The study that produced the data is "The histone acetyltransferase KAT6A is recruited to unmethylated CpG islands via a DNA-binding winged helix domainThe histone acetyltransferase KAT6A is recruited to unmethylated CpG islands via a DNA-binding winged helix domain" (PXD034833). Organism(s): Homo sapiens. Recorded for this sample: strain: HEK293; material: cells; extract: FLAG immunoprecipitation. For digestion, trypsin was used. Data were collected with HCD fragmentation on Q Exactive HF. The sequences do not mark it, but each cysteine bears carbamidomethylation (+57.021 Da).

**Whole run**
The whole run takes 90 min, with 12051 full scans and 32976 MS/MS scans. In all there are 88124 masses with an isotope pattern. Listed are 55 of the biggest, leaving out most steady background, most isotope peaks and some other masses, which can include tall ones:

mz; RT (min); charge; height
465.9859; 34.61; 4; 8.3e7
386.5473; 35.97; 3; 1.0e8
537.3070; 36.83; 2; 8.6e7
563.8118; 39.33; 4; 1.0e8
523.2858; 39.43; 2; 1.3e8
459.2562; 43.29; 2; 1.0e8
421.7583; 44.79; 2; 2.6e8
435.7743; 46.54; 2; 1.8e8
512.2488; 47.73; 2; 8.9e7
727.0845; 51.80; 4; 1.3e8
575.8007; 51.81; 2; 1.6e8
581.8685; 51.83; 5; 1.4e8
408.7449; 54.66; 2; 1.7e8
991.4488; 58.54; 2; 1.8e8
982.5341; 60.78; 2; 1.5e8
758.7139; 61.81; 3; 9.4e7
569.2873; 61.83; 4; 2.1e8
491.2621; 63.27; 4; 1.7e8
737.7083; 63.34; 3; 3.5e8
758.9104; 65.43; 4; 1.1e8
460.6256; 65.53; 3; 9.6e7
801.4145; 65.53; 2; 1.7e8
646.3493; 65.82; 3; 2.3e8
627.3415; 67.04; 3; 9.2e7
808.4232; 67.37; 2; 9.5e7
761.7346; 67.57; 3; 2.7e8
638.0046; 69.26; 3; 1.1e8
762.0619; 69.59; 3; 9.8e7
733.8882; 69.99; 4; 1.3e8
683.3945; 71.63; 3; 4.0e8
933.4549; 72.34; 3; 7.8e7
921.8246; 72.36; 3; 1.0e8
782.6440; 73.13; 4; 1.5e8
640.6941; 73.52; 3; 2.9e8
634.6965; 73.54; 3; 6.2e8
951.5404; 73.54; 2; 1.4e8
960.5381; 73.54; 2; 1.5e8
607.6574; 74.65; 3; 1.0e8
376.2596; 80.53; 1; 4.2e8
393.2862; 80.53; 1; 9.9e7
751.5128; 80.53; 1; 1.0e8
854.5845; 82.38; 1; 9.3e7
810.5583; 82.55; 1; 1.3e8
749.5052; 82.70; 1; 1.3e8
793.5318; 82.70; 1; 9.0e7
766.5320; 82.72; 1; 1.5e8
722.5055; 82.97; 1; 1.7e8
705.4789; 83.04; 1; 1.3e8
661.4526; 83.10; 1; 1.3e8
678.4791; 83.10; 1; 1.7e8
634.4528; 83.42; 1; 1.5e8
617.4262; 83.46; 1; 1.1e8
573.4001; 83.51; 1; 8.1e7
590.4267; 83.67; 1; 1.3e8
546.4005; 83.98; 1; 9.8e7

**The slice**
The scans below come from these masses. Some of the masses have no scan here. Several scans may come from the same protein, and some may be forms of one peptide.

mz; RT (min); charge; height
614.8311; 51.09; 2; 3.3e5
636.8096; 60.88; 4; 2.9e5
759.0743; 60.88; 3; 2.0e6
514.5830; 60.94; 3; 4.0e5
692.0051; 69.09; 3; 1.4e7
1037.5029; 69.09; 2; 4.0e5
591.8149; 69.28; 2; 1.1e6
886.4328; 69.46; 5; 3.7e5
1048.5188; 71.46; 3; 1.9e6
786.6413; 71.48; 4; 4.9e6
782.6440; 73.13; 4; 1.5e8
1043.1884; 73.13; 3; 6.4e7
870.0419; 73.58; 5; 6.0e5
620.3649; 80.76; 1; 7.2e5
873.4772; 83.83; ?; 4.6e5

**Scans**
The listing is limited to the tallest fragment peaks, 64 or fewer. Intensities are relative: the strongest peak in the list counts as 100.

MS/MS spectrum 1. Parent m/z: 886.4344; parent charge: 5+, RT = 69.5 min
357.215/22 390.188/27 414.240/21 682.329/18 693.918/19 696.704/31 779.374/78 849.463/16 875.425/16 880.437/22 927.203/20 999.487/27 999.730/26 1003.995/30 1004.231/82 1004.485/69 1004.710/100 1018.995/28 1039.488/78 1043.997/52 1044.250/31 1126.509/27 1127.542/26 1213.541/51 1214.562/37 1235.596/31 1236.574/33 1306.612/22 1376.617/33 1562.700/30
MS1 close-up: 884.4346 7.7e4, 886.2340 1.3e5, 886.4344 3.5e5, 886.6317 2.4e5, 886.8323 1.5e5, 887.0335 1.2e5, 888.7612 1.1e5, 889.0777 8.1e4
Fragment ions: b4 357.215 | y6(2+) 390.188 | b5 414.240 | y6 779.374 | y8 1039.488 | y9 1126.509 | y10 1213.541 | y11 1376.617 | y12 1562.700
Match: VGVTGPPDPQVRCPSVIEFGKYEIHTWYSSPYPQEYSR with an M+2 precursor 60%
Protein: Histone acetyltransferase KAT6A (KAT6A, Q92794), if the peptide is right

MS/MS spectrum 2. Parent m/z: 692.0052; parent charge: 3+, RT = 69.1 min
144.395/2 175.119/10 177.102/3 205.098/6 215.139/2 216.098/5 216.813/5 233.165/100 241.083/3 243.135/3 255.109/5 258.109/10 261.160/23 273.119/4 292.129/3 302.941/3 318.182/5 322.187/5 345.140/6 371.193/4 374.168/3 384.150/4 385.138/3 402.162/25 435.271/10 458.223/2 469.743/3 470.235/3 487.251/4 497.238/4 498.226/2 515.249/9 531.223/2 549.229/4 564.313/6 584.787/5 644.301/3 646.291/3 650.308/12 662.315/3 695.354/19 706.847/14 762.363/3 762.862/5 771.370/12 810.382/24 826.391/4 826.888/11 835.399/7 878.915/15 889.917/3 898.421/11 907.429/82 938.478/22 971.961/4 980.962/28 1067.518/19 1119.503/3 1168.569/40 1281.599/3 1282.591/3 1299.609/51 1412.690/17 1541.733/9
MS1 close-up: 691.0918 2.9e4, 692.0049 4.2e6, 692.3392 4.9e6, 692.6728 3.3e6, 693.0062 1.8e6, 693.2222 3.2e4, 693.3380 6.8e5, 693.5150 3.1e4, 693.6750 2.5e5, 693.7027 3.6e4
Fragment ions: y1 175.119 | FG-CO internal 177.102 | FG internal 205.098 | EI-CO internal 215.139 | SQ internal 216.098 | a2 233.165 | EI internal 243.135 | GSQ-H2O internal 255.109 | QE internal 258.109 | b2 261.160 | GSQ internal 273.119 | FGS internal 292.129 | b3 318.182 | y2 322.187 | SQE internal 345.140 | QEI internal 371.193 | GSQE internal 402.162 | y3 435.271 | SQEI internal 458.223 | y7(2+) 469.743 | y4 564.313 | y9(2+) 584.787 | b6-H2O 644.301 | y10(2+) 650.308 | b6 662.315 | y5 695.354 | y11(2+) 706.847 | y12-H2O(2+) 762.363 | y12-NH3(2+) 762.862 | y12(2+) 771.370 | y6 810.382 | y13-H2O(2+) 826.391 | y13-NH3(2+) 826.888 | y13(2+) 835.399 | y14(2+) 878.915 | y15-H2O(2+) 898.421 | y15(2+) 907.429 | y7 938.478 | y16-H2O(2+) 971.961 | y16(2+) 980.962 | y8 1067.518 | b10-NH3 1119.503 | y9 1168.569 | y10-H2O 1281.599 | y10-NH3 1282.591 | y10 1299.609 | y11 1412.690 | y12 1541.733
Match: LFGSQEIMTEKDMELFR 99%
Protein: Histone acetyltransferase KAT6A (KAT6A, Q92794)

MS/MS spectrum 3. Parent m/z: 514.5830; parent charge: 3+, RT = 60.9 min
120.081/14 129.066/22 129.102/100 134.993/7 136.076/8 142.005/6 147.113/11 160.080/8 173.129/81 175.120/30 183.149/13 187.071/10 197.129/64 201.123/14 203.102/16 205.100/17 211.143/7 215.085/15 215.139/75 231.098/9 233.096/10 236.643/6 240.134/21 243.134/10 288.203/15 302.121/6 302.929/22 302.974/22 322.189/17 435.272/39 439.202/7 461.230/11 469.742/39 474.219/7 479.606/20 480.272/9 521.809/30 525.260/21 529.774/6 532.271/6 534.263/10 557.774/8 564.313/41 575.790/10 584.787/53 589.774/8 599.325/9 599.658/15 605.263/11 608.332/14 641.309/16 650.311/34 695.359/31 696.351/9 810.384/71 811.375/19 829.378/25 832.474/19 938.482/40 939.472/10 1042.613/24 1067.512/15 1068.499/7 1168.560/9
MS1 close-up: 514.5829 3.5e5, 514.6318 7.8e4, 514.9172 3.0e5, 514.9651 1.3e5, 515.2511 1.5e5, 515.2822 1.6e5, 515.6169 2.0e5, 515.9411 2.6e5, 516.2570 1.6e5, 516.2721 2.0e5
Against scan 2, the neutral mass is about 532.27 Da lighter. Recurring here: scan 2's y5, y6, y7, y7(2+), y8, y9, y9(2+) and y10(2+).
Fragment ions: immonium F 120.081 | y1 175.120 | TE-CO internal 203.102 | MT-CO internal 205.100 | MT-H2O internal 215.085 | a2 215.139 | TE internal 231.098 | MT internal 233.096 | b2 243.134 | y2 322.189 | y3 435.272 | y7-NH3(2+) 461.230 | y7(2+) 469.742 | TEKD internal 474.219 | y8-H2O(2+) 525.260 | y8(2+) 534.263 | y4 564.313 | y9-H2O(2+) 575.790 | y9(2+) 584.787 | y10-H2O(2+) 641.309 | y10(2+) 650.311 | y5 695.359 | y6 810.384 | b7-H2O 829.378 | y7 938.482 | y8 1067.512 | y9 1168.560
Match: EIMTEKDMELFR 99%
Protein: Histone acetyltransferase KAT6A (KAT6A, Q92794)

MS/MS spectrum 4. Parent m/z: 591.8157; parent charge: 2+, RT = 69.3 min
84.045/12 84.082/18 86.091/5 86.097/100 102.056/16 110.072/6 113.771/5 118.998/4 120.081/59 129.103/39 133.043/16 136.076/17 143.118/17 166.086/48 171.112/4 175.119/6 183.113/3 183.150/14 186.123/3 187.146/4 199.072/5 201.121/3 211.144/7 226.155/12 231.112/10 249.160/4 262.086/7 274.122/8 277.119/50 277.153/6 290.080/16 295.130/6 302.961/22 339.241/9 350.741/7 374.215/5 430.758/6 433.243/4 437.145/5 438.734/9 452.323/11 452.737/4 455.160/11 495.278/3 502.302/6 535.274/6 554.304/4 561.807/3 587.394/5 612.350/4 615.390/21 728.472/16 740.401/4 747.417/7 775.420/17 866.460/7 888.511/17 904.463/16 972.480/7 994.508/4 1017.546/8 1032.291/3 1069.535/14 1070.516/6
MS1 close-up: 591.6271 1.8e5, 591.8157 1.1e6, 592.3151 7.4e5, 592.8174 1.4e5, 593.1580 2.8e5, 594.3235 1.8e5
Fragment ions: immonium E-H2O 84.045 | immonium K-NH3 84.082 | immonium L/I 86.097 | immonium E 102.056 | immonium F 120.081 | immonium C(cam) 133.043 | immonium Y 136.076 | y1 166.086 | a2 183.150 | b2 211.144 | PK internal 226.155 | LY-CO internal 249.160 | CE-CO internal 262.086 | LC internal 274.122 | y2-H2O 277.119 | LY internal 277.153 | CE internal 290.080 | y2 295.130 | b3 339.241 | y3-H2O 437.145 | b4 452.323 | y3 455.160 | PKLY internal 502.302 | y8(2+) 535.274 | a5 587.394 | b5 615.390 | b6 728.472 | PKLYLC internal 775.420 | b7 888.511 | y7 972.480 | b8 1017.546 | y8 1069.535
Match: LPKLYLCEF 99%
Protein: Histone acetyltransferase KAT6A (KAT6A, Q92794) (or a close relative)

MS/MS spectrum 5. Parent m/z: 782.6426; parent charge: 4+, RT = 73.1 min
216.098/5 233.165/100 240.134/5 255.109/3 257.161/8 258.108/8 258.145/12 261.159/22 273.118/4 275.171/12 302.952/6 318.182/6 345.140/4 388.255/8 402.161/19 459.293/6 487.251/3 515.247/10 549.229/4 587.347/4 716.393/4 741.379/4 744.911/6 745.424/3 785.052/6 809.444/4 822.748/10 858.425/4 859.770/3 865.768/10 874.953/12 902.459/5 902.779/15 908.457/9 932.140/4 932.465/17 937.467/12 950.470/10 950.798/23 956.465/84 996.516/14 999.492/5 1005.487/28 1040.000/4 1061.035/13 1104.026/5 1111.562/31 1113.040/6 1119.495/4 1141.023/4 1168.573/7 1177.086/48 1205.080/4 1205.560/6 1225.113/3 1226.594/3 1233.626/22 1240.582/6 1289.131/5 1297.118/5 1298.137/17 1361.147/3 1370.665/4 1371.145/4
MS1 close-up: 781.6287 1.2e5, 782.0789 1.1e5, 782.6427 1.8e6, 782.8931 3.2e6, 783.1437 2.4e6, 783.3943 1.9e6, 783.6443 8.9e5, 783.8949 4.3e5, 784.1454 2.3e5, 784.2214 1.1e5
Against scan 2, this peptide measures about 1053.55 Da heavier. Recurring here: scan 2's b2 and b3. Shifted by that mass, divided by the ion's charge: scan 2's y7(2+) to 996.516 (y16(2+) here), y9(2+) to 1111.562 (y18(2+) here), y10(2+) to 1177.086 (y19(2+) here), y11(2+) to 1233.626 (y20(2+) here), y12(2+) to 1298.137 (y21(2+) here).
Fragment ions: SQ internal 216.098 | a2 233.165 | GSQ-H2O internal 255.109 | y2-H2O 257.161 | QE internal 258.108 | y2-NH3 258.145 | b2 261.159 | GSQ internal 273.118 | y2 275.171 | b3 318.182 | SQE internal 345.140 | y3 388.255 | GSQE internal 402.161 | y4 459.293 | y5 587.347 | y6 716.393 | y18(3+) 741.379 | y12(2+) 744.911 | y19(3+) 785.052 | y13(2+) 809.444 | y20(3+) 822.748 | y21(3+) 865.768 | y14(2+) 874.953 | y22(3+) 908.457 | y15(2+) 932.465 | y23(3+) 937.467 | y24(3+) 956.465 | y16(2+) 996.516 | y25(3+) 1005.487 | y17(2+) 1061.035 | y18(2+) 1111.562 | b10-NH3 1119.495 | y19-NH3(2+) 1168.573 | y19(2+) 1177.086 | y20-NH3(2+) 1225.113 | y20(2+) 1233.626 | y21-H2O(2+) 1289.131 | y21(2+) 1298.137 | b23(2+) 1370.665
Match: LFGSQEIMTEKDMELFRDIQEQALQK 99%
Protein: Histone acetyltransferase KAT6A (KAT6A, Q92794)

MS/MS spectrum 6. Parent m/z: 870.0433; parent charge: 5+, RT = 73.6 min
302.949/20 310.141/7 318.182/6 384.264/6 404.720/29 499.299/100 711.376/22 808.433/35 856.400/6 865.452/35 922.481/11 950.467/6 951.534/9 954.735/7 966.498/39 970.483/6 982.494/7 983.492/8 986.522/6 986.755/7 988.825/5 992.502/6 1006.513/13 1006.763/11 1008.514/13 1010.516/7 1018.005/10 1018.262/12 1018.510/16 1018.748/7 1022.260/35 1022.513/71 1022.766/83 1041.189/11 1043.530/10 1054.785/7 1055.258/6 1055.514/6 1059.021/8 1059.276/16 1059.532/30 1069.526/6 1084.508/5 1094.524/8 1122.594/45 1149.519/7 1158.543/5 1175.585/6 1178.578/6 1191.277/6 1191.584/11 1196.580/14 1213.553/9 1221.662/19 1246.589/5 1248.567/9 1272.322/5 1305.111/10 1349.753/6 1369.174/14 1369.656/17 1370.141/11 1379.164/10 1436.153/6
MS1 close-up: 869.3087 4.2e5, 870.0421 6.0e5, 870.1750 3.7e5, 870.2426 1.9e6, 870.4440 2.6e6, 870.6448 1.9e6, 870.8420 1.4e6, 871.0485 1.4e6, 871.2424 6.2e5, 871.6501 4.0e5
Fragment ions: PPD internal 310.141 | b3 318.182 | KVGV internal 384.264 | y7(2+) 404.720 | y4 499.299 | y6 711.376 | y7 808.433 | y8 865.452 | y9 966.498 | y11 1122.594 | y31(3+) 1191.277 | y12 1221.662 | y13 1349.753 | b23-H2O(2+) 1369.656 | b23-NH3(2+) 1370.141
Match: LFGSQEIM[Oxidation]TEKDMELFRDIQEQALQKVGVTGPPDPQVR 50% / LFGSQEIMTEKDM[Oxidation]ELFRDIQEQALQKVGVTGPPDPQVR 40%
Protein: Histone acetyltransferase KAT6A (KAT6A, Q92794)

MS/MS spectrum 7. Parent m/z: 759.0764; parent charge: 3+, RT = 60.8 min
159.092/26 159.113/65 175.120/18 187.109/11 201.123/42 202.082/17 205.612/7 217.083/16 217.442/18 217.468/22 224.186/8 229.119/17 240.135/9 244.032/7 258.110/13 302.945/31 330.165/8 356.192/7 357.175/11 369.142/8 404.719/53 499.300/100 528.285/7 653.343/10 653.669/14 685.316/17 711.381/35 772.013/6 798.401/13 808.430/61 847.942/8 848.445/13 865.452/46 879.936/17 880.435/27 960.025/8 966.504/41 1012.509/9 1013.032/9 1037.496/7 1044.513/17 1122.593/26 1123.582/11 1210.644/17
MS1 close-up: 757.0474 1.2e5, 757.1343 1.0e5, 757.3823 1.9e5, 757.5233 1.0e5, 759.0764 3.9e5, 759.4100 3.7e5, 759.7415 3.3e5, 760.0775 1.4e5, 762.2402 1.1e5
Fragment ions: y1 175.120 | a2 201.123 | b2 229.119 | QE internal 258.110 | y6(2+) 356.192 | b3 357.175 | y7(2+) 404.719 | y4 499.300 | b6 685.316 | y6 711.381 | b7 798.401 | y7 808.430 | y8 865.452 | y18(2+) 960.025 | y9 966.504 | y11 1122.593 | b11 1210.644
Match: DIQEQALQKVGVTGPPDPQVR 99%
Protein: Histone acetyltransferase KAT6A (KAT6A, Q92794)

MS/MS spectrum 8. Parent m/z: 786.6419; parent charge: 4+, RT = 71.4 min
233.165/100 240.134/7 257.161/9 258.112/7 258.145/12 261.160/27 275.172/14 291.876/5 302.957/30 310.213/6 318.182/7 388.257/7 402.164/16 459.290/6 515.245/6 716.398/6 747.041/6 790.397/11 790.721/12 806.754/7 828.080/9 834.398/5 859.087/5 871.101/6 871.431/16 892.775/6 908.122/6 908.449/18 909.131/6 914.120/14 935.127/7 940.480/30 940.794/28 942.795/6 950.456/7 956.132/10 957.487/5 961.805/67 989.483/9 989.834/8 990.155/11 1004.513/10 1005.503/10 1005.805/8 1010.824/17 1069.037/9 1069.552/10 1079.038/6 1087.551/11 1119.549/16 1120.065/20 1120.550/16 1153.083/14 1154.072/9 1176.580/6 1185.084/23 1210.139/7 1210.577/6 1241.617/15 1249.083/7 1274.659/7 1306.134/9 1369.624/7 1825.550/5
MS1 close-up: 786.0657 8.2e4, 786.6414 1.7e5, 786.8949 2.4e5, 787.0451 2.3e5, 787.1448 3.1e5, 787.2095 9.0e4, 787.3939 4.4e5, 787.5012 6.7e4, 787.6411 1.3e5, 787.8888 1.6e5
Compared with scan 5, the neutral mass is about 16.00 Da heavier. Shared peaks include that scan's b2, b3, y2, y3, y4 and y6. Shifted by that mass, divided by the ion's charge: that scan's y15(2+) to 940.480, y16(2+) to 1004.513, y17(2+) to 1069.037, y18(2+) to 1119.549, y19(2+) to 1185.084.
Fragment ions: a2 233.165 | y2-H2O 257.161 | y2-NH3 258.145 | b2 261.160 | y2 275.172 | b3 318.182 | y3 388.257 | GSQE internal 402.164 | y4 459.290 | y6 716.398 | y19(3+) 790.397 | y20(3+) 828.080 | y21(3+) 871.101 | y21(3+)+i 871.431 | y15(2+) 940.480 | y23(3+) 942.795 | y24(3+) 961.805 | b9-H2O 989.483 | y16(2+) 1004.513 | y25(3+) 1010.824 | y17(2+) 1069.037 | y18(2+) 1119.549 | y19-CH4SO(2+) 1153.083 | y19-NH3(2+) 1176.580 | y19(2+) 1185.084 | y20(2+) 1241.617 | y21(2+) 1306.134 | b23-H2O(2+) 1369.624
Match: LFGSQEIMTEKDM[Oxidation]ELFRDIQEQALQK 99%
Protein: Histone acetyltransferase KAT6A (KAT6A, Q92794)

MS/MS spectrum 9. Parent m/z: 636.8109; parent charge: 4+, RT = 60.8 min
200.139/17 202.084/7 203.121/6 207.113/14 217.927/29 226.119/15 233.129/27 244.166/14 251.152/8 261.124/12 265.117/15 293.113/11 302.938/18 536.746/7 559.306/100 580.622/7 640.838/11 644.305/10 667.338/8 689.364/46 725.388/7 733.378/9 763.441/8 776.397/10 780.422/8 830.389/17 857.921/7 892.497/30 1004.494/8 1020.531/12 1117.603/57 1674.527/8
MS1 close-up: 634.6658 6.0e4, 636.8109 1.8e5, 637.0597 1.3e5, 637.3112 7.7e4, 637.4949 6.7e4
Fragment ions: PQ internal 226.119 | PY-CO internal 233.129 | y2 244.166 | IH internal 251.152 | PY internal 261.124 | a2 265.117 | b2 293.113 | y9(2+) 559.306 | y10(2+) 640.838 | b5 644.305 | y11(2+) 689.364 | y6 763.441 | y13(2+) 776.397 | b6 830.389 | y14(2+) 857.921 | y7 892.497 | y9 1117.603
Match: YEIHTWYSSPYPQEYSRLPK 99%
Protein: Histone acetyltransferase KAT6A (KAT6A, Q92794)

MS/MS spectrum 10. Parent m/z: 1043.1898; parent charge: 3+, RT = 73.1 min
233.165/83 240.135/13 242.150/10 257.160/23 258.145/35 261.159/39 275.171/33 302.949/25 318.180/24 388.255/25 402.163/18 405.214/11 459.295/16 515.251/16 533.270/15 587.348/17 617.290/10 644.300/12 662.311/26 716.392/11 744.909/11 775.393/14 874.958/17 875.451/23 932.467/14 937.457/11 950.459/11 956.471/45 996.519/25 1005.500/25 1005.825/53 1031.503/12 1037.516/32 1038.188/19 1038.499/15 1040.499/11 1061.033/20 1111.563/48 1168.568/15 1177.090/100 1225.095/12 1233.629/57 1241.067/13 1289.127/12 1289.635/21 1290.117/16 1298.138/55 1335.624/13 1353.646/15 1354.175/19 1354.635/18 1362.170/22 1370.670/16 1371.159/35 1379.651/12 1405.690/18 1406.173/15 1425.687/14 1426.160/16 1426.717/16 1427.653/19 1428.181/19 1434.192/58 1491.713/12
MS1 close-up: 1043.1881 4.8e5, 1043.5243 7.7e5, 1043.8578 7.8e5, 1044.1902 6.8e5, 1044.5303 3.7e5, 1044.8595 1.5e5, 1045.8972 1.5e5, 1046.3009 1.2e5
Same neutral mass as scan 5, in a different charge state and at about the same time. Shared peaks include that scan's y16(2+), y17(2+), y18(2+), y19(2+), y20(2+), y21(2+), y23(3+) and y24(3+).
Fragment ions: a2 233.165 | IQ internal 242.150 | y2-H2O 257.160 | y2-NH3 258.145 | b2 261.159 | y2 275.171 | b3 318.180 | y3 388.255 | GSQE internal 402.163 | b4 405.214 | y4 459.295 | b5 533.270 | y5 587.348 | b6-H2O 644.300 | b6 662.311 | y6 716.392 | y12(2+) 744.909 | b7 775.393 | y14(2+) 874.958 | y15(2+) 932.467 | y23(3+) 937.457 | b16(2+) 950.459 | y24(3+) 956.471 | y16(2+) 996.519 | precursor-NH3(3+) 1037.516 | y17(2+) 1061.033 | y18(2+) 1111.563 | y19-NH3(2+) 1168.568 | y19(2+) 1177.090 | y20-NH3(2+) 1225.095 | y20(2+) 1233.629 | y21-H2O(2+) 1289.127 | y21-NH3(2+) 1289.635 | y21(2+) 1298.138 | y22-NH3(2+) 1353.646 | y22(2+) 1362.170 | b23(2+) 1370.670 | b12 1379.651 | y23(2+) 1405.690 | y24-NH3(2+) 1425.687 | y24(2+) 1434.192
Match: LFGSQEIMTEKDMELFRDIQEQALQK 99%
Protein: Histone acetyltransferase KAT6A (KAT6A, Q92794)

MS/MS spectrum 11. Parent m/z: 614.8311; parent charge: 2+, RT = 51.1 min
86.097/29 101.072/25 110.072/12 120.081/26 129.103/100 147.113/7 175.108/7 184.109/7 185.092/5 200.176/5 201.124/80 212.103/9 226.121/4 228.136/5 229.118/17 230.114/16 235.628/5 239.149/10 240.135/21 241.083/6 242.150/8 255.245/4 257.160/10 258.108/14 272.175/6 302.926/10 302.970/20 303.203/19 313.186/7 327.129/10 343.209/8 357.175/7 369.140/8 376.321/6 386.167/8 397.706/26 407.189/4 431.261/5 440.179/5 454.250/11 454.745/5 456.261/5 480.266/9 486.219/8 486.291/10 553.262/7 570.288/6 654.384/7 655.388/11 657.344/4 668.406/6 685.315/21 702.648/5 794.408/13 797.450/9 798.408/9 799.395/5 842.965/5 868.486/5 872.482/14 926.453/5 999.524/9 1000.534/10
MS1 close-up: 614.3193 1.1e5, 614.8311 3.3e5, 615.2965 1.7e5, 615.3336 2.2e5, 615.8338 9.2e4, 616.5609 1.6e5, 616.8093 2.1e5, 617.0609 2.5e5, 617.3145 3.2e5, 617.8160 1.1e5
Relative to scan 7, the neutral mass is about 1046.56 Da lighter. The peaks in common include scan 7's b2, b3, b6 and b7.
Fragment ions: immonium L/I 86.097 | immonium Q 101.072 | y2 175.108 | a2 201.124 | b2 229.118 | y3 303.203 | QAL internal 313.186 | b3 357.175 | QEQ internal 386.167 | y4 431.261 | b4 486.219 | b6 685.315 | b7 798.408 | y8 872.482 | b8 926.453 | y9 1000.534
Match: DIQEQALQKVG 99%
Protein: Histone acetyltransferase KAT6A (KAT6A, Q92794)

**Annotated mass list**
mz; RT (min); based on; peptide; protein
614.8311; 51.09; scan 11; DIQEQALQKVG; KAT6A
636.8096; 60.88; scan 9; YEIHTWYSSPYPQEYSRLPK; KAT6A
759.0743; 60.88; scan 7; DIQEQALQKVGVTGPPDPQVR; KAT6A
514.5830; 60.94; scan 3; EIMTEKDMELFR; KAT6A
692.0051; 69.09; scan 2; LFGSQEIMTEKDMELFR; KAT6A
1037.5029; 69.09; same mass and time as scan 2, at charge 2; LFGSQEIMTEKDMELFR; KAT6A
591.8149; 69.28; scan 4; LPKLYLCEF; KAT6A (or a close relative)
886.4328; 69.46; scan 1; VGVTGPPDPQVRCPSVIEFGKYEIHTWYSSPYPQEYSR with an M+2 precursor (uncertain); KAT6A, if the peptide is right
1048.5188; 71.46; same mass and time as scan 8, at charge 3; LFGSQEIMTEKDM[Oxidation]ELFRDIQEQALQK; KAT6A
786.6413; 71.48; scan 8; LFGSQEIMTEKDM[Oxidation]ELFRDIQEQALQK; KAT6A
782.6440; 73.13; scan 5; LFGSQEIMTEKDMELFRDIQEQALQK; KAT6A
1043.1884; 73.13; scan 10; LFGSQEIMTEKDMELFRDIQEQALQK; KAT6A
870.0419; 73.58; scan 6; LFGSQEIM[Oxidation]TEKDMELFRDIQEQALQKVGVTGPPDPQVR (site uncertain); KAT6A
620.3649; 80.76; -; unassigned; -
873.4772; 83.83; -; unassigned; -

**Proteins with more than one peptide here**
- Scans 2, 3, 4, 5, 6, 7, 8, 9, 10 and 11: 8 peptides of Histone acetyltransferase KAT6A (KAT6A, Q92794). These scans cover residues 470-507 and 517-542 of its 2004 residues. 1 of the peptides could also come from a close relative. Scan 1 may belong here too.